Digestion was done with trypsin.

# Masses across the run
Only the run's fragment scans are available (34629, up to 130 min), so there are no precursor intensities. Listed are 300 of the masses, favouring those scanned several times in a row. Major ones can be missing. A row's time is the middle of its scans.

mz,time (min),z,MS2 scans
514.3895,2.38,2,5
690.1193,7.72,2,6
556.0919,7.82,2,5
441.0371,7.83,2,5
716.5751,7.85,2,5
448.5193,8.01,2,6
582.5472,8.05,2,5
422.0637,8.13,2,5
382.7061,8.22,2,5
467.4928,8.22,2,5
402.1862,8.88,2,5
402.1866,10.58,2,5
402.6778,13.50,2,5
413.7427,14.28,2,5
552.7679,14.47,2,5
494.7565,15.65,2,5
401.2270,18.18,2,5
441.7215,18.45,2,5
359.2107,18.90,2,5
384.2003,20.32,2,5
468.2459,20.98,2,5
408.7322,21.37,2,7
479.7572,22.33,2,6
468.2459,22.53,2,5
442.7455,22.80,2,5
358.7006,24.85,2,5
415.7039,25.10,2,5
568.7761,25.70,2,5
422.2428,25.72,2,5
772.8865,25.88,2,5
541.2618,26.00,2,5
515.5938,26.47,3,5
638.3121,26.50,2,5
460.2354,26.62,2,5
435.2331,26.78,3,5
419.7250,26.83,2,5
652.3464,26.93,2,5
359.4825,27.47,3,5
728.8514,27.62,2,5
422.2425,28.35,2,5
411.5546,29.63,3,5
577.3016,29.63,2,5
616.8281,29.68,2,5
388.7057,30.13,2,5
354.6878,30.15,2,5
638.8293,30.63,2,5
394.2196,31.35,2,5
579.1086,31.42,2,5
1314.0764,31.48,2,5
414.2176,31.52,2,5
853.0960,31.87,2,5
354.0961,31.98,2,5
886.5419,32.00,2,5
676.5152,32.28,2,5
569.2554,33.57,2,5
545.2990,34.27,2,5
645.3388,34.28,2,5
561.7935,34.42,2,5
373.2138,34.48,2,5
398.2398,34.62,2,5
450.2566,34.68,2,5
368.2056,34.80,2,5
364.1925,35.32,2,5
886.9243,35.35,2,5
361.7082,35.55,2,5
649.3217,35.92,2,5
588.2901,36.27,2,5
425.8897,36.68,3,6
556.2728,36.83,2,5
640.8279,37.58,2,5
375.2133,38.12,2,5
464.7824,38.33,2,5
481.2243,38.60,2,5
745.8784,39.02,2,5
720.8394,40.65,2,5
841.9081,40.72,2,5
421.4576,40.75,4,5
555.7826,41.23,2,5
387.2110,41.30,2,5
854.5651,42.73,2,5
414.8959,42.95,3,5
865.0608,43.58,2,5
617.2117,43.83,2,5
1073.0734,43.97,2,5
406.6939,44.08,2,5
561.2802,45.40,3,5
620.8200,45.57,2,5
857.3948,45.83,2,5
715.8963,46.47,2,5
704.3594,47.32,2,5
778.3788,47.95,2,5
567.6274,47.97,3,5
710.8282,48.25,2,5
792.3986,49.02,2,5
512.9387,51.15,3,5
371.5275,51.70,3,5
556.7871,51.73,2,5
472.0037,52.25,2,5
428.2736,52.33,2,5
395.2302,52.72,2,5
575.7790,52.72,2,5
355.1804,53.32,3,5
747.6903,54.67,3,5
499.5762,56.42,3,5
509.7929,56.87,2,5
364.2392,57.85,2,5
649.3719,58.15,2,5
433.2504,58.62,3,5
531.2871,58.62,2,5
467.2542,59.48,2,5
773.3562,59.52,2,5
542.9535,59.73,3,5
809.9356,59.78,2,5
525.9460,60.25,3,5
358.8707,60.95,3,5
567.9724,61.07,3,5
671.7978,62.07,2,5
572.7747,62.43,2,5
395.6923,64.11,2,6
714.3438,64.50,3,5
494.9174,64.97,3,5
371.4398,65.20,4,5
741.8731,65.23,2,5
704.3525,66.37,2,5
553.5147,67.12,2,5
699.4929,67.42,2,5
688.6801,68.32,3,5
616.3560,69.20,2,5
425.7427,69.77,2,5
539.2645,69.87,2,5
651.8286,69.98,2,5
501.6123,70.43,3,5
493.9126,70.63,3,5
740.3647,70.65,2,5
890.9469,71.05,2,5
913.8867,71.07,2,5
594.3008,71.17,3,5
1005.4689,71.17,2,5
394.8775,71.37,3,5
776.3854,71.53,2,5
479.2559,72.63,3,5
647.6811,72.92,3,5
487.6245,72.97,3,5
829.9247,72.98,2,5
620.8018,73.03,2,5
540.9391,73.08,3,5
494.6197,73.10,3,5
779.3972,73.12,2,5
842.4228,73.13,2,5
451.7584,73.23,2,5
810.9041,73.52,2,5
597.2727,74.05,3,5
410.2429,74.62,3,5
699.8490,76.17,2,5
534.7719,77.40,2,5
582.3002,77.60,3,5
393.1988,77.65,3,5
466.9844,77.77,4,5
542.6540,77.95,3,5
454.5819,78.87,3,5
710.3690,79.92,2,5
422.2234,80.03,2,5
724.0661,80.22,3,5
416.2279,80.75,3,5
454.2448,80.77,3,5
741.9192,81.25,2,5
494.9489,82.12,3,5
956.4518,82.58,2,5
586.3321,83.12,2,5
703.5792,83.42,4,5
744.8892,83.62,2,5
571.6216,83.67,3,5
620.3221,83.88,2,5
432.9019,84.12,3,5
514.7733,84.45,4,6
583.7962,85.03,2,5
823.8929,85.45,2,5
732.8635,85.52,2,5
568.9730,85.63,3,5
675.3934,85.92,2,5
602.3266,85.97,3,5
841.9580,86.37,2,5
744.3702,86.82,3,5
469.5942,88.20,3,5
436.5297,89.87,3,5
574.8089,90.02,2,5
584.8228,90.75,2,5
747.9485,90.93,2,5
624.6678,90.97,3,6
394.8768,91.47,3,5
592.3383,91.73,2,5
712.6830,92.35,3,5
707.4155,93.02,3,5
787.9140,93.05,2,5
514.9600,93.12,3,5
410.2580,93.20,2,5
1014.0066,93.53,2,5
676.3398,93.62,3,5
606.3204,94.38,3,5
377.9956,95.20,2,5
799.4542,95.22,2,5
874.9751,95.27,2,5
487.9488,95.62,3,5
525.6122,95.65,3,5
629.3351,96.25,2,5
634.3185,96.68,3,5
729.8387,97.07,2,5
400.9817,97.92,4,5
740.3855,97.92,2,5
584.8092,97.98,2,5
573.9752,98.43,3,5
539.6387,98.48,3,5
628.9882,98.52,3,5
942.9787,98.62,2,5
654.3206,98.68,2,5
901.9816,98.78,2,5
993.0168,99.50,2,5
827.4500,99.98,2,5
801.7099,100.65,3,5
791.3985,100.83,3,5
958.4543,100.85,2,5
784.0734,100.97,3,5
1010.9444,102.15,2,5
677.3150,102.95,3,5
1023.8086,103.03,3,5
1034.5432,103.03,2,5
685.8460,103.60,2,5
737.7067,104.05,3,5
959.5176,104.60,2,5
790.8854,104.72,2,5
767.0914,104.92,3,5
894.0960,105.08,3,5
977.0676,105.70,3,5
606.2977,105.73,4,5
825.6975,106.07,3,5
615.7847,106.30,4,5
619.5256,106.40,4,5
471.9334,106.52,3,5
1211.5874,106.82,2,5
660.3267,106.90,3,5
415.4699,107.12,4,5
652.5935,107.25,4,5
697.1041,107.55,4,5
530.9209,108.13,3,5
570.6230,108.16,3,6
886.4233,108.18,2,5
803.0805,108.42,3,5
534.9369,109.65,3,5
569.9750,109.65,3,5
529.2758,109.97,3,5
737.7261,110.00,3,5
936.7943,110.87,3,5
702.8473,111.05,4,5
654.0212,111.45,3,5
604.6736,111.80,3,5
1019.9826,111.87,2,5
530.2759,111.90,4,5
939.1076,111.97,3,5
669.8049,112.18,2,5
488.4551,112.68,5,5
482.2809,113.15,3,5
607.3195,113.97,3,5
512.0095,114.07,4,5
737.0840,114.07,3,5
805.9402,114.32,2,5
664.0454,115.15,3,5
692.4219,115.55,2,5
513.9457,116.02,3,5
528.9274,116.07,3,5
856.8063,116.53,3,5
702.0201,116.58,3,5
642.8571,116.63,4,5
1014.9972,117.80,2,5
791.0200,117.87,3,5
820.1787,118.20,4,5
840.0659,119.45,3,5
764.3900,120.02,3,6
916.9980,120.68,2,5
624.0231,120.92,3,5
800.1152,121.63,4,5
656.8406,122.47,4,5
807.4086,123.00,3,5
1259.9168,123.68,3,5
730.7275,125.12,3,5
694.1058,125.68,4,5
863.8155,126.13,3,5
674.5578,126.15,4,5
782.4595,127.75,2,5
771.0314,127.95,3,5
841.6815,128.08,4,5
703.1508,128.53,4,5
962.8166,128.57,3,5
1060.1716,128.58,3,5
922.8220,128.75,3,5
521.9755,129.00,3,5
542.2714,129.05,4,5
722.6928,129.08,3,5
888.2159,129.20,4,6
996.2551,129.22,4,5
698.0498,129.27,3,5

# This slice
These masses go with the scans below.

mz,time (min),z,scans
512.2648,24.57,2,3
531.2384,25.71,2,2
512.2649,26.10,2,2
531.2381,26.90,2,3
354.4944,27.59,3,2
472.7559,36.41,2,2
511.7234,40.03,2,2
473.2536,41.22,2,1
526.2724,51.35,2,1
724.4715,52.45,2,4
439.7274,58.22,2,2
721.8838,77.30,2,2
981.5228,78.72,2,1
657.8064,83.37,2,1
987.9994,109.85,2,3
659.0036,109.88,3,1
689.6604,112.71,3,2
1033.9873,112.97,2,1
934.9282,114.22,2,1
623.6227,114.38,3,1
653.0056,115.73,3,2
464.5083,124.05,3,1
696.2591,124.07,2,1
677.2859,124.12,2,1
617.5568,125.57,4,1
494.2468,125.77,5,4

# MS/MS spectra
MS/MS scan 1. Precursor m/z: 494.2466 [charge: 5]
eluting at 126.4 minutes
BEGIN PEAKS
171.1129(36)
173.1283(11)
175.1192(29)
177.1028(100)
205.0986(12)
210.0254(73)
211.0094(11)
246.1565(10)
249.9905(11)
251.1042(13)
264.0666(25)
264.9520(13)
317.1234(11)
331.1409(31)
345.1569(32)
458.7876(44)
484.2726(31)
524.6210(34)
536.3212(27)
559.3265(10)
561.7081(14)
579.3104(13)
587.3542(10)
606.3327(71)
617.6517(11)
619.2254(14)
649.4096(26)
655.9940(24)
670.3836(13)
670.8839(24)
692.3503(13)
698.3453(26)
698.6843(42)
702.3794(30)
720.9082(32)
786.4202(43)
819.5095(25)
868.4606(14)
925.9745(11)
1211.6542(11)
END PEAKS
Best hit: GLGFGADDYMTKPFHKDELVAR, 99%
Assigned peaks:
- y10^2, 606.33
- y13^2, 786.42
- y18^3 isotope, 698.68
- b2, 171.11
- y13^3, 524.62
- y12^2, 720.91
- y8^2, 484.27
- y6, 702.38
- y1, 175.12
- y18^3, 698.35
- y11^2, 670.38
- y10, 1211.65
- y5, 587.35
- y2, 246.16

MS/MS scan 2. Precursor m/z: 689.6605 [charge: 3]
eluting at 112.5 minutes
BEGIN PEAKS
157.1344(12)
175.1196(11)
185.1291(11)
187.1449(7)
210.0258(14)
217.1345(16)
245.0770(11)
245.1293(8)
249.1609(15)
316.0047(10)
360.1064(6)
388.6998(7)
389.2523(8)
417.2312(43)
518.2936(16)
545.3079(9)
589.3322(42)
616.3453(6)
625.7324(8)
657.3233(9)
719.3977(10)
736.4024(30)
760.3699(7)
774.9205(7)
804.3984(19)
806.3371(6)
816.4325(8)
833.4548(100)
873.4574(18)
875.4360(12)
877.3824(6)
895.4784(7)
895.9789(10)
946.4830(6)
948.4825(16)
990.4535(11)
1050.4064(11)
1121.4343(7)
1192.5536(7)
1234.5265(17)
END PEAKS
Best hit: IADKNDFADEDPFAELTR, 99%
Assigned peaks:
- y7, 833.45
- y7^2, 417.23
- y5, 589.33
- y6, 736.40
- b7, 804.40
- b11, 1234.53
- y4, 518.29
- int PF-28, 217.13
- y8, 948.48
- b8, 875.44
- a2, 157.13
- b2, 185.13
- y1, 175.12
- int DE, 245.08
- b9, 990.45
- b6, 657.32
- y3, 389.25
- y7-17, 816.43
- int PF, 245.13
- y10, 1192.55
- int DED, 360.11

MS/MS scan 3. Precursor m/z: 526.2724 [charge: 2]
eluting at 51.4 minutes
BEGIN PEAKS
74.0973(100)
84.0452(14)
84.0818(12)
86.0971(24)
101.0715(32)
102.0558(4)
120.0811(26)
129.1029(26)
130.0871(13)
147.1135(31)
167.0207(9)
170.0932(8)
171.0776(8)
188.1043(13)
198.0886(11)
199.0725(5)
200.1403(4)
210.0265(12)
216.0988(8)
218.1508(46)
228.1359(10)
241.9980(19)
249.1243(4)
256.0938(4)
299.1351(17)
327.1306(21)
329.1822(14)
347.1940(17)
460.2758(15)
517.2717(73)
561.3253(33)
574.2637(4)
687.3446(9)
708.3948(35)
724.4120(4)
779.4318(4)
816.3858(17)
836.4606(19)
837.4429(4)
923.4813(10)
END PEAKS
Best hit: QSGAFTIEAK, 99%
Assigned peaks:
- parent-18^2, 517.27
- y2, 218.15
- y6, 708.39
- y5, 561.33
- a1, 101.07
- y1, 147.11
- immonium F, 120.08
- y1-18, 129.10
- immonium L/I, 86.10
- b4-17, 327.13
- y8, 836.46
- b8-18, 816.39
- y3, 347.19
- y4, 460.28
- immonium E-18, 84.05
- y3-18, 329.18
- y1-17, 130.09
- a2, 188.10
- immonium K-17, 84.08
- b2-18, 198.09
- y9, 923.48
- b7-18, 687.34
- b2, 216.10
- b2-17, 199.07
- y2-18, 200.14
- b3-17, 256.09
- immonium E, 102.06
- y7, 779.43
- b6-18, 574.26
- int FT, 249.12

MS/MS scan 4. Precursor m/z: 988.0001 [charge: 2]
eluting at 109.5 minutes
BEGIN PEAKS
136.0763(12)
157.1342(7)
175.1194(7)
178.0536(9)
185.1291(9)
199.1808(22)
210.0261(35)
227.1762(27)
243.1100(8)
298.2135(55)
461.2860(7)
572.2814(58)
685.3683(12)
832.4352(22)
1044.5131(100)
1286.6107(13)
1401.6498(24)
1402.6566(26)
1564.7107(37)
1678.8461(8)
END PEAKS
Best hit: LLALYDNQPDFIGPNER, 99%
Assigned peaks:
- y9, 1044.51
- y5, 572.28
- b3, 298.21
- y13, 1564.71
- b2, 227.18
- y12 isotope, 1402.66
- y12, 1401.65
- y7, 832.44
- a2, 199.18
- y11, 1286.61
- immonium Y, 136.08
- y6, 685.37
- int LA, 185.13
- int NQ, 243.11
- y1, 175.12
- int LA-28, 157.13

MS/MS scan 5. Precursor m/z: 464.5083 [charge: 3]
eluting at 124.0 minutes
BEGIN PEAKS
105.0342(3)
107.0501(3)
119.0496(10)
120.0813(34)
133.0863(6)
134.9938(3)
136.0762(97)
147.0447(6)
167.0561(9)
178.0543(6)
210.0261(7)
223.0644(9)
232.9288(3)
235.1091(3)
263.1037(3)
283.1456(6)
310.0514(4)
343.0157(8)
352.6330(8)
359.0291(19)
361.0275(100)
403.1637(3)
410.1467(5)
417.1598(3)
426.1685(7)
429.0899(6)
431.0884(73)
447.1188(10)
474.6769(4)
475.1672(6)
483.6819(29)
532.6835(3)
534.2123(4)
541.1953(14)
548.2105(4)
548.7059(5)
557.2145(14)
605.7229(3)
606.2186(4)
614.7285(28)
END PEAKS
Best hit: unknown

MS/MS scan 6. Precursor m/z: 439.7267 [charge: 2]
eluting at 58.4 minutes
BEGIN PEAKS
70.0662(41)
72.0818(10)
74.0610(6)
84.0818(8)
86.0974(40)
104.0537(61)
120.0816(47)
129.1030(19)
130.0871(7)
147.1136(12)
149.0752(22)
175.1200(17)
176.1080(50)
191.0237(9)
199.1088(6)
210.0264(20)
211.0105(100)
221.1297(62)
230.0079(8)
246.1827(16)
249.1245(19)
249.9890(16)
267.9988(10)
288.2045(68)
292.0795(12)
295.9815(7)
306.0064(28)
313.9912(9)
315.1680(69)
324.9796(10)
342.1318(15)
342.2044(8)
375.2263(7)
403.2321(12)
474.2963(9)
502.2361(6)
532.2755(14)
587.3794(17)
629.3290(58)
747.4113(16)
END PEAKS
Best hit: MC(cam)LVEVK, 99%
Assigned peaks:
- immonium M, 104.05
- immonium L/I, 86.10
- y1-18, 129.10
- y5, 587.38
- y2, 246.18
- y6, 747.41
- b2, 292.08
- y1, 147.11
- immonium V, 72.08
- y4, 474.30
- immonium K-17, 84.08
- int LVE, 342.20
- y3, 375.23
- y1-17, 130.09
- int C(cam)LVE, 502.24

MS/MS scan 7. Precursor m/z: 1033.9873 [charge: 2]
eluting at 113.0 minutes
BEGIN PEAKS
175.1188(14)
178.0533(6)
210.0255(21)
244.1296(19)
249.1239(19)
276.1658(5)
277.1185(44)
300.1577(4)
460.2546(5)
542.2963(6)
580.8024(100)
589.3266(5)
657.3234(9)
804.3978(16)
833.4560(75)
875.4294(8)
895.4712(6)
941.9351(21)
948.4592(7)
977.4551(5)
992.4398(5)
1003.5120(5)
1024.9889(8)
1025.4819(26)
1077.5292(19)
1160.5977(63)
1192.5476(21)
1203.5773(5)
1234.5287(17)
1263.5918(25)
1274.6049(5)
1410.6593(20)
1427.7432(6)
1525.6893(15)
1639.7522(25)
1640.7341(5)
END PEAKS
The same neutral mass as scan 2, in a different charge state and at about the same time. The peaks in common include scan 2's b6, b7, b8, b11, y1, y5, y7 and y10.
Best hit: IADKNDFADEDPFAELTR, 99%
Assigned peaks:
- y7, 833.46
- parent-17^2, 1025.48
- y14, 1639.75
- y11, 1263.59
- y16^2, 941.94
- y10, 1192.55
- y12, 1410.66
- int DK, 244.13
- y9, 1077.53
- b11, 1234.53
- b7, 804.40
- y13, 1525.69
- y1, 175.12
- b6, 657.32
- b8, 875.43
- parent-18^2, 1024.99
- b5, 542.30
- y5, 589.33
- y2, 276.17
- y17^2, 977.46
- b3, 300.16

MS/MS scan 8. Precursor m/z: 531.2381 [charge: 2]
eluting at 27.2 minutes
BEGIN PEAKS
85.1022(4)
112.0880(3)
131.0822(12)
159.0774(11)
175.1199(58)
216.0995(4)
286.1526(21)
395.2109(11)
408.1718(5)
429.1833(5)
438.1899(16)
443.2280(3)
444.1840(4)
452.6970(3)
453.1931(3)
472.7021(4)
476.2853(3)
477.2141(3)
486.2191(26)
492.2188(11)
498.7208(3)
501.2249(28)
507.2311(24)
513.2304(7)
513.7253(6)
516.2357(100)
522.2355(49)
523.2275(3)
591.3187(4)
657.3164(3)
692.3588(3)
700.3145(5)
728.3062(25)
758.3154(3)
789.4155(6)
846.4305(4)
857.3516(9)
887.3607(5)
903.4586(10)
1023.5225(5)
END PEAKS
Best hit: unknown

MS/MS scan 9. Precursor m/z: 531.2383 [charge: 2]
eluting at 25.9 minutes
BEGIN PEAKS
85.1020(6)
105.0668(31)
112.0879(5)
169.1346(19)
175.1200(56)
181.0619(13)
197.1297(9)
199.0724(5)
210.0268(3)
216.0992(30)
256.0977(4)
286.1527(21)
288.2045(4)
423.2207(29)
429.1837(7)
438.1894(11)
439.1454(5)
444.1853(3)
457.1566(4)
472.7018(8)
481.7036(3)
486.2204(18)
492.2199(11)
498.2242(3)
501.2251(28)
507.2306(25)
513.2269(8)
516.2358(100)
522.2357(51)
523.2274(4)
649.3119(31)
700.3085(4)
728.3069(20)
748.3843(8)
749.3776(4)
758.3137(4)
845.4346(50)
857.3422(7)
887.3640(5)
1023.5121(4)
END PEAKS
Best hit: VSPEVAHER, carrying a calcium ion in place of two protons (+37.947 Da) at an undetermined site, 90%
Assigned peaks:
- y1, 175.12
- parent-18^2, 522.24
- y2-18, 286.15
- y7^2, 438.19
- y8-18^2, 472.70
- y7-18^2, 429.18
- b8, 887.36
- immonium R-17, 112.09
- b7, 758.31
- b8^2, 444.19
- y8^2, 481.70

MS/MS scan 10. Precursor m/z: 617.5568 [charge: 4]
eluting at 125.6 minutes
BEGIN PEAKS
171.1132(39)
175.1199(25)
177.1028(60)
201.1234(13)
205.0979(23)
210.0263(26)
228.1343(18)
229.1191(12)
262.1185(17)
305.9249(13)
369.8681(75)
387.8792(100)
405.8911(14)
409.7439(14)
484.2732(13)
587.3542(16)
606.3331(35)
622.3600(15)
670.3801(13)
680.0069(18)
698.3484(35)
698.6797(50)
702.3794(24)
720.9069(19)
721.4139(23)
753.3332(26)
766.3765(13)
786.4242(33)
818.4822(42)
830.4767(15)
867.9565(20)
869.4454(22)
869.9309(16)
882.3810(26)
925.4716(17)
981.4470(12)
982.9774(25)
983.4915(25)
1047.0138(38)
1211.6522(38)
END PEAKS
The same neutral mass as scan 1, at another charge. Shared peaks include scan 1's y6, y8^2, y10, y10^2, y11^2, y12^2, y13^2 and y18^3.
Best hit: GLGFGADDYMTKPFHKDELVAR, 99%
Assigned peaks:
- int GF-28, 177.10
- y18^3 isotope, 698.68
- b2, 171.11
- y10, 1211.65
- y18^2, 1047.01
- y18^3, 698.35
- y10^2, 606.33
- y13^2, 786.42
- y16^2, 982.98
- y1, 175.12
- y6, 702.38
- int GF, 205.10
- y12^2 isotope, 721.41
- y14^2, 867.96
- y12^2, 720.91
- b3, 228.13
- y15^2, 925.47
- int GFG, 262.12
- y5, 587.35
- y7, 830.48
- y8^2, 484.27
- y11^2, 670.38
- y20^3, 766.38

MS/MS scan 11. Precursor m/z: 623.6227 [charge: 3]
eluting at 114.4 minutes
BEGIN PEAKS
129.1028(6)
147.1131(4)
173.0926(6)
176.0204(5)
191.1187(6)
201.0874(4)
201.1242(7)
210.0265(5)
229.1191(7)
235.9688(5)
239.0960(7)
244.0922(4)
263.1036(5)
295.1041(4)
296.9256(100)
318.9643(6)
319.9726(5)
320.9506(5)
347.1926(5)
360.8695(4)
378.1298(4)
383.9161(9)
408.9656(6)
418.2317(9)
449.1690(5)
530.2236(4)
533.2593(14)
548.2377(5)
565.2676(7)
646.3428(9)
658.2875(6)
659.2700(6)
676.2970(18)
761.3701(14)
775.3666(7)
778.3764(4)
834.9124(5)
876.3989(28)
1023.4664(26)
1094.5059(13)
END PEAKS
Best hit: VEGFDQVAFDDIDAAEK, 99%
Assigned peaks:
- y8, 876.40
- y9, 1023.47
- b6, 676.30
- y5, 533.26
- y7, 761.37
- y10, 1094.51
- y4, 418.23
- y6, 646.34
- a2, 201.12
- b7, 775.37
- b2, 229.12
- b6-17, 659.27
- int AE-28, 173.09
- b6-18, 658.29
- y1-18, 129.10
- int FD, 263.10
- y3, 347.19
- b5, 548.24
- int EGFD, 449.17
- b5-18, 530.22
- int DQ, 244.09
- y1, 147.11
- int AE, 201.09
- int FDD, 378.13

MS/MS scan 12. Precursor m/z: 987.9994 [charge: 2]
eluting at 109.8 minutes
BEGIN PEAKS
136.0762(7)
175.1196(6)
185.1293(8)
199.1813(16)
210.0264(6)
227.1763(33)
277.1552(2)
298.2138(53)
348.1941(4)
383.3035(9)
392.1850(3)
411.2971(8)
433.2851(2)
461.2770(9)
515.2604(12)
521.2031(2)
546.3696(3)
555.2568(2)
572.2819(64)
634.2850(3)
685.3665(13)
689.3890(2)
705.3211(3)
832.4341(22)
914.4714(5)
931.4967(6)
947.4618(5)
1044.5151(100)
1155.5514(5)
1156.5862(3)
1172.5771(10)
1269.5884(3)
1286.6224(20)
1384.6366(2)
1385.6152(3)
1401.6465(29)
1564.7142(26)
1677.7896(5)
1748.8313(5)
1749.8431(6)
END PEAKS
The same precursor as scan 4 and at about the same time. Shared peaks include that scan's y1, y5, y6, y7, y9, y11, y12 and y13.
Best hit: LLALYDNQPDFIGPNER, 99%
Assigned peaks:
- y9, 1044.52
- y5, 572.28
- b3, 298.21
- b2, 227.18
- y12, 1401.65
- y13, 1564.71
- y7, 832.43
- y11, 1286.62
- a2, 199.18
- y6, 685.37
- y4, 515.26
- y10, 1172.58
- a4, 383.30
- int LALY, 461.28
- int LA, 185.13
- b4, 411.30
- immonium Y, 136.08
- y15 isotope, 1749.84
- b8, 931.50
- y1, 175.12
- y10-17, 1155.55
- y15, 1748.83
- y14, 1677.79
- b8-17, 914.47
- y8, 947.46
- int ALY, 348.19
- y11-17, 1269.59
- int LYD, 392.19
- y5-17, 555.26
- int YDNQ, 521.20
- int LY, 277.16
- b6, 689.39

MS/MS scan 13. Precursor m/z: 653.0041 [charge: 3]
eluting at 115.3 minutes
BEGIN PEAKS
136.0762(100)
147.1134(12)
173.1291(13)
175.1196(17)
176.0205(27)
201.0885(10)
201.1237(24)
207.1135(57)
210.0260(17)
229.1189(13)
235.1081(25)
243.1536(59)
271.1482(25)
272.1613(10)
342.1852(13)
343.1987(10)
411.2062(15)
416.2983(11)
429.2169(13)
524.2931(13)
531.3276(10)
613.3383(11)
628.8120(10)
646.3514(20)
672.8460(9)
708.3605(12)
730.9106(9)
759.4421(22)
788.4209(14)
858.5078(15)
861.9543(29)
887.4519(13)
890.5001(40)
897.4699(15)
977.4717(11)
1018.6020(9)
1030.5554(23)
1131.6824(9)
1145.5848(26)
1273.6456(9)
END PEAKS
Best hit: YAFDEAELKPYLQLEK, 99%
Assigned peaks:
- immonium Y, 136.08
- a2, 207.11
- y7, 890.50
- y14^2, 861.95
- b2, 235.11
- y15^2, 897.47
- y13^2, 788.42
- y1, 147.11
- y8, 1018.60
- y12^2, 730.91
- y9, 1131.68

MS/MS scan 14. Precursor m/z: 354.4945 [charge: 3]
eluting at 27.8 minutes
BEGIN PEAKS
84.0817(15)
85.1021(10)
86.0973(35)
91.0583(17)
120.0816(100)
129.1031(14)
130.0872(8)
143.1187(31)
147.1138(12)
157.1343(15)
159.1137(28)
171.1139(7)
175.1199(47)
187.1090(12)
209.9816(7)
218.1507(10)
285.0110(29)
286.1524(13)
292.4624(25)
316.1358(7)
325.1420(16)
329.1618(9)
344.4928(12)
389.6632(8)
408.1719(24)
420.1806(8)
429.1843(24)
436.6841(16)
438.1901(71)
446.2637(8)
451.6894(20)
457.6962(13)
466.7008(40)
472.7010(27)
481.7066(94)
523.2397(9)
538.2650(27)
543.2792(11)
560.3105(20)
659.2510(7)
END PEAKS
Same neutral mass as scan 9, in a different charge state, but 2 min later. Shared peaks include scan 9's y1, y7^2 and y8^2.
Best hit: VSPEVAHER plus a calcium ion in place of two protons (+37.947 Da), site not determined, 90%
Assigned peaks:
- y8^2, 481.71
- y7^2, 438.19
- y1, 175.12
- a2, 159.11
- y8-18^2, 472.70
- y7^3, 292.46
- y7-18^2, 429.18
- y2-18, 286.15
- b2, 187.11
- y6^2, 389.66

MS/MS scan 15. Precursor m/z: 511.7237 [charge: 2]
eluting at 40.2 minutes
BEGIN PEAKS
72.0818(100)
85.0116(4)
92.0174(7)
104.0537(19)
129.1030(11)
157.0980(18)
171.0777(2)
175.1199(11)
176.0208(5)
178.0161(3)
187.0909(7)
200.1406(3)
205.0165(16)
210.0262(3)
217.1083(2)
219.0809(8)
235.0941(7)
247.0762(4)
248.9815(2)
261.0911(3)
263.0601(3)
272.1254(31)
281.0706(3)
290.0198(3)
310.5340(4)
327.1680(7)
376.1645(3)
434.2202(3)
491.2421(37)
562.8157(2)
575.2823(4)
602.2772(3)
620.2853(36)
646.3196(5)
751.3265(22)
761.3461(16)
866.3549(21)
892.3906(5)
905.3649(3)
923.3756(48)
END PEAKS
Best hit: VGDMEGC(cam)VR, 99%
Assigned peaks:
- immonium V, 72.08
- y8, 923.38
- y4, 491.24
- y5, 620.29
- b3, 272.13
- y6, 751.33
- y7, 866.35
- immonium M, 104.05
- b2, 157.10
- a2, 129.10
- y1, 175.12
- int DM-28, 219.08
- int DM, 247.08
- int ME, 261.09
- y8-18, 905.36
- y5-18, 602.28
- y3, 434.22
- y6^2, 376.16
Likely interfering peptide: MMDAAEAER, 2+, precursor 512.21. Ions: y5 575.28, y6 646.32, y7 761.35, y8 892.39

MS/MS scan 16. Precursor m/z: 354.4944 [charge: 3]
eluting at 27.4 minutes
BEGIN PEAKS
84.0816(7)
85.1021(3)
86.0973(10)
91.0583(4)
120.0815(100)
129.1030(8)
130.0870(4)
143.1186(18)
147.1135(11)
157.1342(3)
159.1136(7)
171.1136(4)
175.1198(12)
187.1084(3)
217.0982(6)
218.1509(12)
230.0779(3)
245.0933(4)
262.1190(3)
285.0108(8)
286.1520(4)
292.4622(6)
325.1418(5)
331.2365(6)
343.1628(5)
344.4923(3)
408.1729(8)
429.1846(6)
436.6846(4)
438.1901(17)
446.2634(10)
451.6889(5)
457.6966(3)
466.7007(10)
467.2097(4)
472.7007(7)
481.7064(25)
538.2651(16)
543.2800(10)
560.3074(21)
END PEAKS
Same neutral mass and time as scan 14, whose b2, y7^2, y7^3 and y8^2 are here too. So this is probably the same peptide, though this scan can't settle it alone.
Best hit: no confident match

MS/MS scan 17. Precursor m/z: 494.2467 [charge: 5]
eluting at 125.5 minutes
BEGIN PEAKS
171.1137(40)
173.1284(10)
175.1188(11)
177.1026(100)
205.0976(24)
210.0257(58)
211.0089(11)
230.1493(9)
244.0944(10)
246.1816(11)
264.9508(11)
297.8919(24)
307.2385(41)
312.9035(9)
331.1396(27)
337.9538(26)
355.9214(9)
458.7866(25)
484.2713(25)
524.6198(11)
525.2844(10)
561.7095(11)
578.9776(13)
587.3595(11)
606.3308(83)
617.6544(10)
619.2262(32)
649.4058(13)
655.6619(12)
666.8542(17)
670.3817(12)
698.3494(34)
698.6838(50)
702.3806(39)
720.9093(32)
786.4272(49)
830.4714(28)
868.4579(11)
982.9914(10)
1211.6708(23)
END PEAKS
Same precursor as scan 1. The peaks in common include that scan's y8^2, y10, y10^2, y11^2, y12^2, y13^2, y13^3 and y18^3.
Best hit: GLGFGADDYMTKPFHKDELVAR, 99%
Assigned peaks:
- int GF-28, 177.10
- y10^2, 606.33
- y18^3 isotope, 698.68
- y13^2, 786.43
- b2, 171.11
- y6, 702.38
- y18^3, 698.35
- y12^2, 720.91
- y7, 830.47
- y8^2, 484.27
- int GF, 205.10
- y10, 1211.67
- y14^3, 578.98
- y16^3, 655.66
- y11^2, 670.38
- y1, 175.12
- y5, 587.36
- y13^3, 524.62
- y16^2, 982.99
- int GAD, 244.09
- int TK, 230.15

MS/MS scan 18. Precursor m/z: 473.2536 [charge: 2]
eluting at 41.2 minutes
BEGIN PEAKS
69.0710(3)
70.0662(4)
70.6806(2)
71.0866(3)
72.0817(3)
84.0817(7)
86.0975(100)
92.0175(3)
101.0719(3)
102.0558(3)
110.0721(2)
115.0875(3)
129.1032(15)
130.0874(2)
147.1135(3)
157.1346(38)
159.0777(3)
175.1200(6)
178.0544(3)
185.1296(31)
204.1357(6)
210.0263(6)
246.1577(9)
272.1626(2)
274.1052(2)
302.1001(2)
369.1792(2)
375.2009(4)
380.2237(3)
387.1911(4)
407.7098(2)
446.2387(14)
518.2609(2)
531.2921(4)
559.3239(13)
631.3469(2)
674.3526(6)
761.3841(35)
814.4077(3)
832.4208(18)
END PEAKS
Best hit: IASDIAEAR, 99%
Assigned peaks:
- immonium L/I, 86.10
- a2, 157.13
- y7, 761.38
- b2, 185.13
- y8, 832.42
- y4, 446.24
- y5, 559.32
- y2, 246.16
- y1, 175.12
- y6, 674.35
- b4, 387.19
- y3, 375.20
- int AS, 159.08
- y8-18, 814.41
- immonium E, 102.06
- y8-18^2, 407.71
- b4-18, 369.18
- b3, 272.16
- int ASD, 274.11

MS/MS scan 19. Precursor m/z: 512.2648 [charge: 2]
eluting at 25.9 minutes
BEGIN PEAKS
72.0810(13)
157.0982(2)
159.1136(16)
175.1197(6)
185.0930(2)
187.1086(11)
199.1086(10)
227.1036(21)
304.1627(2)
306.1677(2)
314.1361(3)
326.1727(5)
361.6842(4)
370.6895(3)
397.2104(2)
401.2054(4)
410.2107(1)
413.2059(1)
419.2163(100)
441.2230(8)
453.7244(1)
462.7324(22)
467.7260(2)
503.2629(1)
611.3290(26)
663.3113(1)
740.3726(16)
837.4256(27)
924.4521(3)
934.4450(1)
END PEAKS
Against scan 14, this peptide measures about 37.95 Da lighter. Recurring here: that scan's b2 and y1. Shifted by that mass, divided by the ion's charge: that scan's y6^2 to 370.69, y7^2 to 419.22, y8^2 to 462.73.
Best hit: VSPEVAHER, 99%
Assigned peaks:
- y7^2, 419.22
- y7, 837.43
- y5, 611.33
- y8^2, 462.73
- int PE, 227.10
- y6, 740.37
- a2, 159.11
- immonium V, 72.08
- b2, 187.11
- int PE-28, 199.11
- y3, 441.22
- y1, 175.12
- int PEV, 326.17
- y6-18^2, 361.68
- int SPE, 314.14
- y6^2, 370.69
- y8, 924.45
- y2, 304.16
- int SP-28, 157.10
- int SP, 185.09
- y5^2, 306.17
- int PEVA, 397.21
- y8-18^2, 453.72
- y7-18^2, 410.21
- int PEVAHE, 663.31
- b4, 413.21
- parent-18^2, 503.26

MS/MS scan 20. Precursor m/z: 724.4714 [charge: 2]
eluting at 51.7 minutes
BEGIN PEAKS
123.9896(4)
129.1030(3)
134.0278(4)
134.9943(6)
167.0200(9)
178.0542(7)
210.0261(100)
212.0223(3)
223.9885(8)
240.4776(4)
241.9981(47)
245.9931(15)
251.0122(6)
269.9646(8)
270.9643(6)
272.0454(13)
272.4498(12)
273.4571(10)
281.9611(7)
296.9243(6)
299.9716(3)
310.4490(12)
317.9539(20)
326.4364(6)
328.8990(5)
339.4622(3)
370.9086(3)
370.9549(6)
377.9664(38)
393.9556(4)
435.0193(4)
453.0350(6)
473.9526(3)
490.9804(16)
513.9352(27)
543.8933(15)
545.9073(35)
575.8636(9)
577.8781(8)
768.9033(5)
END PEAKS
Best hit: not identified

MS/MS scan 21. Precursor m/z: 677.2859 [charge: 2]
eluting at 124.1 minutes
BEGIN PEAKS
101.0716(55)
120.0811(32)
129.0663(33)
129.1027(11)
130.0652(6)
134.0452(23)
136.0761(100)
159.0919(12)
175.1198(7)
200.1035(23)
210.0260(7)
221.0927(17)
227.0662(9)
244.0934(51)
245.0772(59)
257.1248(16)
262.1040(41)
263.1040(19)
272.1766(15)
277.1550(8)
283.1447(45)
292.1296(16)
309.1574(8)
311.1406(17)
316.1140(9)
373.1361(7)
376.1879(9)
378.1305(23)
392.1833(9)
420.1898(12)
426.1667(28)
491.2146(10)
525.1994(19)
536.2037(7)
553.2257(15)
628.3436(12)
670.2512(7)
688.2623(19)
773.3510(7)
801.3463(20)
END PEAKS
Best hit: YFDFDIYGAQD, 99%
Assigned peaks:
- immonium Y, 136.08
- y2-17, 245.08
- immonium Q, 101.07
- y2-18, 244.09
- a2, 283.14
- y2, 262.10
- int GA, 129.07
- immonium F, 120.08
- b3, 426.17
- y1, 134.05
- int DFD, 378.13
- int AQ, 200.10
- b6, 801.35
- int FD, 263.10
- b5, 688.26
- int FDFD, 525.20
- int YG, 221.09
- b2, 311.14
- int YGA, 292.13
- int GAQ, 257.12
- y5, 553.23
- int YGAQ, 420.19
- int DFDI, 491.21
- y3-17, 316.11
- int FDI, 376.19
- int DIY, 392.18
- int IY, 277.16
- y5-17, 536.20
- a6, 773.35
- b5-18, 670.25
- y4-17, 373.14

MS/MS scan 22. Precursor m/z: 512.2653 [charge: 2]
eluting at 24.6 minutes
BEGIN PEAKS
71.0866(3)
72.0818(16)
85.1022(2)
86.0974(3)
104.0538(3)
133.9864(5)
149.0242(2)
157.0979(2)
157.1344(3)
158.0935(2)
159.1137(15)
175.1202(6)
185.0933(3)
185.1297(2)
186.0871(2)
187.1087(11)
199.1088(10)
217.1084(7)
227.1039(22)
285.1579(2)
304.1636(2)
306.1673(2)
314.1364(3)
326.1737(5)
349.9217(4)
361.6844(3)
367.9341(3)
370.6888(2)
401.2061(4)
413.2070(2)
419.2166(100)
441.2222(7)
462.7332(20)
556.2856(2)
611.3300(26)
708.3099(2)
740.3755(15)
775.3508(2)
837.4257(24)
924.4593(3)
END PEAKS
The same precursor as scan 19. Recurring here: that scan's y5, y5^2, y6, y6^2, y7, y7^2, y8 and y8^2.
Best hit: VSPEVAHER, 99%
Assigned peaks:
- y7^2, 419.22
- y5, 611.33
- y7, 837.43
- int PE, 227.10
- y8^2, 462.73
- immonium V, 72.08
- a2, 159.11
- y6, 740.38
- b2, 187.11
- int PE-28, 199.11
- y3, 441.22
- y1, 175.12
- int PEV, 326.17
- int SPE, 314.14
- y8, 924.46
- int SP, 185.09
- y6-18^2, 361.68
- y5^2, 306.17
- y6^2, 370.69
- b4, 413.21
- y1-17, 158.09
- y2, 304.16
- int SP-28, 157.10

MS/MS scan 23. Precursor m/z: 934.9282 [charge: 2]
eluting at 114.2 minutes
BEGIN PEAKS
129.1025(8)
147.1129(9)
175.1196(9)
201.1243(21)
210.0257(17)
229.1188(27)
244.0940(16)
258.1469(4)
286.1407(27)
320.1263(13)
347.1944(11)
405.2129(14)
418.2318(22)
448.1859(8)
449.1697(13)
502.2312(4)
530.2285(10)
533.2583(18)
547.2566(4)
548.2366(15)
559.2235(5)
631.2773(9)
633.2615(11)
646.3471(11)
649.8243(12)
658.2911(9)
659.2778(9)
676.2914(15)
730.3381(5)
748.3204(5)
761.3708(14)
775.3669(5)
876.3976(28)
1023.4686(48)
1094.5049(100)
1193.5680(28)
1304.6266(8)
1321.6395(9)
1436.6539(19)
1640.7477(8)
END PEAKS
The same neutral mass as scan 11, at another charge and at about the same time. Recurring here: scan 11's y3, y4, y5, y6, y7, y8, y9 and y10.
Best hit: VEGFDQVAFDDIDAAEK, 99%
Assigned peaks:
- y10, 1094.50
- y9, 1023.47
- y11, 1193.57
- y8, 876.40
- b3, 286.14
- b2, 229.12
- y4, 418.23
- a2, 201.12
- y13, 1436.65
- y5, 533.26
- int DQ, 244.09
- b6, 676.29
- b5, 548.24
- y7, 761.37
- int EGFD, 449.17
- int GFD, 320.13
- y6, 646.35
- y3, 347.19
- b5-18, 530.23
- y1, 147.11
- b6-18, 658.29
- y12, 1321.64
- b6-17, 659.28
- y15, 1640.75
- int GFDQ, 448.19
- y1-18, 129.10
- b7, 775.37
- a3, 258.15

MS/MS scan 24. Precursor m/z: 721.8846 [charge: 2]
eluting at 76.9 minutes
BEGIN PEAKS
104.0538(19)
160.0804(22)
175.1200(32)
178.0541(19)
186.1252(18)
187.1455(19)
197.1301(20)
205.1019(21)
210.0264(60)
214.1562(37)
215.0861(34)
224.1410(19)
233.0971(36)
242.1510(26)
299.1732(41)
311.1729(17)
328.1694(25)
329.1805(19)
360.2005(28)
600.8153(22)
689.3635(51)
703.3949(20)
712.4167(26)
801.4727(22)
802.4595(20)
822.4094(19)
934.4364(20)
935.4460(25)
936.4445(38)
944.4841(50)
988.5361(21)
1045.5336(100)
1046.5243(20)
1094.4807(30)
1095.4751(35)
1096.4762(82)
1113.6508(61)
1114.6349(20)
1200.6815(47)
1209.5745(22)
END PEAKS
Best hit: LANVTGDIDLQQR, 90%
Assigned peaks:
- y9, 1045.53
- y8, 944.48
- b3, 299.17
- y1, 175.12

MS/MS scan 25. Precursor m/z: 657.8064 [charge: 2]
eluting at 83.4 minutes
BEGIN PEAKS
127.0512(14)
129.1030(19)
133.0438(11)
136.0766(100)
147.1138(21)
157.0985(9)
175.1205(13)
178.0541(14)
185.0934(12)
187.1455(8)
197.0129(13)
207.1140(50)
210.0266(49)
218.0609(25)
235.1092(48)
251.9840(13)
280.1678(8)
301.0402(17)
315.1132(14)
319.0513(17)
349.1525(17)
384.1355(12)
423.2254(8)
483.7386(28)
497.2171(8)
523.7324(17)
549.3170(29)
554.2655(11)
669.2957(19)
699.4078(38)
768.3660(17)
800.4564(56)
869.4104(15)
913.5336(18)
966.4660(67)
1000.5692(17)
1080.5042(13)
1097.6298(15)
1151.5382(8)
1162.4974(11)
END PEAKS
Best hit: YANPTVDMFEK, 99%
Assigned peaks:
- immonium Y, 136.08
- y8, 966.47
- a2, 207.11
- b2, 235.11
- y8^2, 483.74
- y1, 147.11
- y5, 669.30
- y1-18, 129.10
- b3, 349.15
- y6, 768.37
- y7, 869.41
- y9, 1080.50
- y4, 554.27
- y10, 1151.54
- y3, 423.23
Likely interfering peptide: C(cam)GPSITPDNLLK, 2+, precursor 657.84. Ions: b2 218.06, b3 315.11, y6 699.41, y7 800.46, y9 1000.57, y10 1097.63

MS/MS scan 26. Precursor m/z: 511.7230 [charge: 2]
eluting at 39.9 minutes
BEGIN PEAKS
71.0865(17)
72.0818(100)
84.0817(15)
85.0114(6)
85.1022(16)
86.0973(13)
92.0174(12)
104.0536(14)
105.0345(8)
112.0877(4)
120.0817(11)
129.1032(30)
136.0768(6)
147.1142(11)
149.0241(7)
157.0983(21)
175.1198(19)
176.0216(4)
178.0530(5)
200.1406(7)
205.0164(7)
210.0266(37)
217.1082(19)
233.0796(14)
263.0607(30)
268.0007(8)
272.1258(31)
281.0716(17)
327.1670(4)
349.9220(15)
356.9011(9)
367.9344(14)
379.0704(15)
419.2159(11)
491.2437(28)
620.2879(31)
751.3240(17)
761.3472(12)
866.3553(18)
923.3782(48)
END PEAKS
The same precursor as scan 15 and at about the same time. Shared peaks include scan 15's b2, b3, y1, y4, y5, y6, y7 and y8.
Best hit: VGDMEGC(cam)VR, 99%
Assigned peaks:
- immonium V, 72.08
- y8, 923.38
- y5, 620.29
- b3, 272.13
- a2, 129.10
- y4, 491.24
- b2, 157.10
- y1, 175.12
- y7, 866.36
- y6, 751.32
- immonium M, 104.05
- immonium R-17, 112.09

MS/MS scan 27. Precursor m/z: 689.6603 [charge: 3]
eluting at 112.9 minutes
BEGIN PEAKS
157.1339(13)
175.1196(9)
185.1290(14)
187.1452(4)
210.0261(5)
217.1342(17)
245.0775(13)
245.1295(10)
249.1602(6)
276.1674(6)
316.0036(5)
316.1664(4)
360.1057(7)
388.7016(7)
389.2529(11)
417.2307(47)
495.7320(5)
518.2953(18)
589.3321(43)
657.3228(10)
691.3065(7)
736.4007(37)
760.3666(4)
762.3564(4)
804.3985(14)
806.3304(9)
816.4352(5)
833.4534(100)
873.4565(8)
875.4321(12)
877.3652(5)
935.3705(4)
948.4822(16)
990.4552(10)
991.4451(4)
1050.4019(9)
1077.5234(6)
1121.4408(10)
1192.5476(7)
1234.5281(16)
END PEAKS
Same precursor as scan 2 and at about the same time. Shared peaks include that scan's y3, y4, y5, y6, y7, y7^2, y8 and y10.
Best hit: IADKNDFADEDPFAELTR, 99%
Assigned peaks:
- y7, 833.45
- y7^2, 417.23
- y5, 589.33
- y6, 736.40
- y4, 518.30
- int PF-28, 217.13
- y8, 948.48
- b11, 1234.53
- b2, 185.13
- b7, 804.40
- a2, 157.13
- int DE, 245.08
- b8, 875.43
- y3, 389.25
- int PF, 245.13
- b9, 990.46
- b6, 657.32
- y1, 175.12
- int DED, 360.11
- y10, 1192.55
- y9, 1077.52
- y2, 276.17
- y7-17, 816.44
- b9^2, 495.73
- int PFA, 316.17

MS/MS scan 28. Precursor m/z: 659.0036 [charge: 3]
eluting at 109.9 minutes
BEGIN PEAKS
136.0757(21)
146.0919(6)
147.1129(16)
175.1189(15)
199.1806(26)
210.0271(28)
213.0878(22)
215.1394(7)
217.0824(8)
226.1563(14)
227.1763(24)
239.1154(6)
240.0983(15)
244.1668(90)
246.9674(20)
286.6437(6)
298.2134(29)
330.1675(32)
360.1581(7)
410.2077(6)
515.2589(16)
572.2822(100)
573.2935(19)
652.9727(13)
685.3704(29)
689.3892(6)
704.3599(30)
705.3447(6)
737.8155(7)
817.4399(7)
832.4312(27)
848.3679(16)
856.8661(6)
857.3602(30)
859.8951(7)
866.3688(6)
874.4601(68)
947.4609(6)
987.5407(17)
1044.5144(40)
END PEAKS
Same neutral mass as scan 4, at another charge and at about the same time. Shared peaks include scan 4's b2, b3, y1, y5, y6, y7 and y9.
Best hit: LLALYDNQPDFIGPNER, 99%
Assigned peaks:
- y5, 572.28
- y9, 1044.51
- y6, 685.37
- b3, 298.21
- y7, 832.43
- a2, 199.18
- b2, 227.18
- int PD, 213.09
- immonium Y, 136.08
- y4, 515.26
- y1, 175.12
- int PDF, 360.16
- y8, 947.46
- y5^2, 286.64
- b6, 689.39

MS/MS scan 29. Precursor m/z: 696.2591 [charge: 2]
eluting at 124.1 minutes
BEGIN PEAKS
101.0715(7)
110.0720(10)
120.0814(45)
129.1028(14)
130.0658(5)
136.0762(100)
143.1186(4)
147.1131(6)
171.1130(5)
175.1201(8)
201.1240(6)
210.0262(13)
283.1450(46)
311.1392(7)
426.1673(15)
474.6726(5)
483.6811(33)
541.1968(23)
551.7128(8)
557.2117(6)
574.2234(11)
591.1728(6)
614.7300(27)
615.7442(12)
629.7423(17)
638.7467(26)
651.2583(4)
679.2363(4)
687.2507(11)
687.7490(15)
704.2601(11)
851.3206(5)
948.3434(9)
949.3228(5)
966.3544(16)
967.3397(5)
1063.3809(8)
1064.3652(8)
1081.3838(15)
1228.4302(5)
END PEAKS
Relative to scan 21, this peptide measures about 37.95 Da heavier. Shared peaks include scan 21's b2 and b3. Moved by the same mass: scan 21's y5 to 591.17.
Best hit: YFDFDIYGAQD and a calcium ion in place of two protons (+37.947 Da), position not fixed by the fragments, 90%
Assigned peaks:
- immonium Y, 136.08
- a2, 283.15
- immonium F, 120.08
- y8, 966.35
- parent-17^2, 687.75
- y9, 1081.38
- b3, 426.17
- y6, 704.26
- parent-18^2, 687.25
- y8-18, 948.34
- y9-17, 1064.37
- y9-18, 1063.38
- immonium Q, 101.07
- b2, 311.14
- y5, 591.17
- y8-17, 949.32

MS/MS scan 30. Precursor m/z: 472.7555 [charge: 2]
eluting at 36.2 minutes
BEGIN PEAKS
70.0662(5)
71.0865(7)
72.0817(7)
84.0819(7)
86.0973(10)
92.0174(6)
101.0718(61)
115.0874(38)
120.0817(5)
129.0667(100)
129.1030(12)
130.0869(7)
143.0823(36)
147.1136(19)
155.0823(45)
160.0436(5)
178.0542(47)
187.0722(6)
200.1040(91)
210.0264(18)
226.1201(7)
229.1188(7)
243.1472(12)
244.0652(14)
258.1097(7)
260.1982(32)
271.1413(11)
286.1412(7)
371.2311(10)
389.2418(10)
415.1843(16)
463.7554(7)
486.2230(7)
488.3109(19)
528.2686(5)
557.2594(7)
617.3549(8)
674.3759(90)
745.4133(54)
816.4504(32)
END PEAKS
Best hit: GAAAGEVEIK, 99%
Assigned peaks:
- b2, 129.07
- b3, 200.10
- y6, 674.38
- a2, 101.07
- y7, 745.41
- int AA-28, 115.09
- int AA, 143.08
- y8, 816.45
- y2, 260.20
- y1, 147.11
- y4, 488.31
- int GEVE, 415.18
- a4, 243.15
- y1-18, 129.10
- b4, 271.14
- y3, 389.24
- y3-18, 371.23
- immonium L/I, 86.10
- y5, 617.35
- int EV, 229.12
- immonium V, 72.08
- parent-18^2, 463.76
- int GEV, 286.14
- immonium K-17, 84.08
- y1-17, 130.09
- int AGE, 258.11
- int GE, 187.07

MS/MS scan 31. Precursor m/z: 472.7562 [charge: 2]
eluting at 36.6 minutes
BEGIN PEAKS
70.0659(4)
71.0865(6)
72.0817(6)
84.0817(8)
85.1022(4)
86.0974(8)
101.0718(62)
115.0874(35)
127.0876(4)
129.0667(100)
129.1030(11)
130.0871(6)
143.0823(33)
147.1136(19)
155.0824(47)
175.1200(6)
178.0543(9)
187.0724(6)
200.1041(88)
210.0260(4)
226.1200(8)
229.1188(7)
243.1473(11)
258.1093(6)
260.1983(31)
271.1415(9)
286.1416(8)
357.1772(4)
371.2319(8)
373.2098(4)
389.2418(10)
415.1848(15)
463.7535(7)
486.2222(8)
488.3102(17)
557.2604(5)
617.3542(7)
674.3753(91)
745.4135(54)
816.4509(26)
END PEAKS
Same precursor as scan 30 and at about the same time. The peaks in common include that scan's y1, y2, y3, y4, y5, y6, y7 and y8.
Best hit: GAAAGEVEIK, 99%
Assigned peaks:
- b2, 129.07
- y6, 674.38
- b3, 200.10
- a2, 101.07
- y7, 745.41
- int AA-28, 115.09
- int AA, 143.08
- y2, 260.20
- y8, 816.45
- y1, 147.11
- y4, 488.31
- int GEVE, 415.18
- a4, 243.15
- y1-18, 129.10
- y3, 389.24
- b4, 271.14
- immonium K-17, 84.08
- immonium L/I, 86.10
- y3-18, 371.23
- int GEV, 286.14
- int EV, 229.12
- parent-18^2, 463.75
- y5, 617.35
- immonium V, 72.08
- int AGE, 258.11
- int GE, 187.07
- y1-17, 130.09
- y7^2, 373.21
- int AGEV, 357.18

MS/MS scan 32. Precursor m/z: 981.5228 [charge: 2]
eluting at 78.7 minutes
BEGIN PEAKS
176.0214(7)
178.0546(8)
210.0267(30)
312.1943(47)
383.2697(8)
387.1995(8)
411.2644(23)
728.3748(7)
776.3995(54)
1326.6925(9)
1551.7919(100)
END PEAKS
Best hit: TPIVPQGGNTGLVGGQVPDR, 90%
Assigned peaks:
- y16, 1551.79
- y16^2, 776.40
- b3, 312.19
- b4, 411.26
- y14, 1326.69
- y3, 387.20
- a4, 383.27
- y7, 728.37

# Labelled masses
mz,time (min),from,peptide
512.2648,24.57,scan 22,VSPEVAHER
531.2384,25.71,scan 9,"VSPEVAHER and a calcium ion in place of two protons (+37.947 Da), position not fixed by the fragments"
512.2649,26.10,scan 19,VSPEVAHER
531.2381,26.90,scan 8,unknown
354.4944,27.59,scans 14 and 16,"VSPEVAHER, carrying a calcium ion in place of two protons (+37.947 Da) at an undetermined site"
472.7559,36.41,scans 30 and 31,GAAAGEVEIK
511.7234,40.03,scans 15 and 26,VGDMEGC(cam)VR
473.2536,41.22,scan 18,IASDIAEAR
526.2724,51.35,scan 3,QSGAFTIEAK
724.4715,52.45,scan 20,unknown
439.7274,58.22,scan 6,MC(cam)LVEVK
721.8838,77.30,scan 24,LANVTGDIDLQQR
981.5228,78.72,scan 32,TPIVPQGGNTGLVGGQVPDR
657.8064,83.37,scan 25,YANPTVDMFEK
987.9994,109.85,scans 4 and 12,LLALYDNQPDFIGPNER
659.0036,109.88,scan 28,LLALYDNQPDFIGPNER
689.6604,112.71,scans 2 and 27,IADKNDFADEDPFAELTR
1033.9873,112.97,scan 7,IADKNDFADEDPFAELTR
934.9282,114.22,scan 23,VEGFDQVAFDDIDAAEK
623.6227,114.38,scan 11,VEGFDQVAFDDIDAAEK
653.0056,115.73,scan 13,YAFDEAELKPYLQLEK
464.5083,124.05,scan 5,unknown
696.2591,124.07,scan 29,YFDFDIYGAQD with a calcium ion in place of two protons (+37.947 Da); the site is not settled
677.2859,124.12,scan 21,YFDFDIYGAQD
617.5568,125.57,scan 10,GLGFGADDYMTKPFHKDELVAR
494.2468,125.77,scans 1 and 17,GLGFGADDYMTKPFHKDELVAR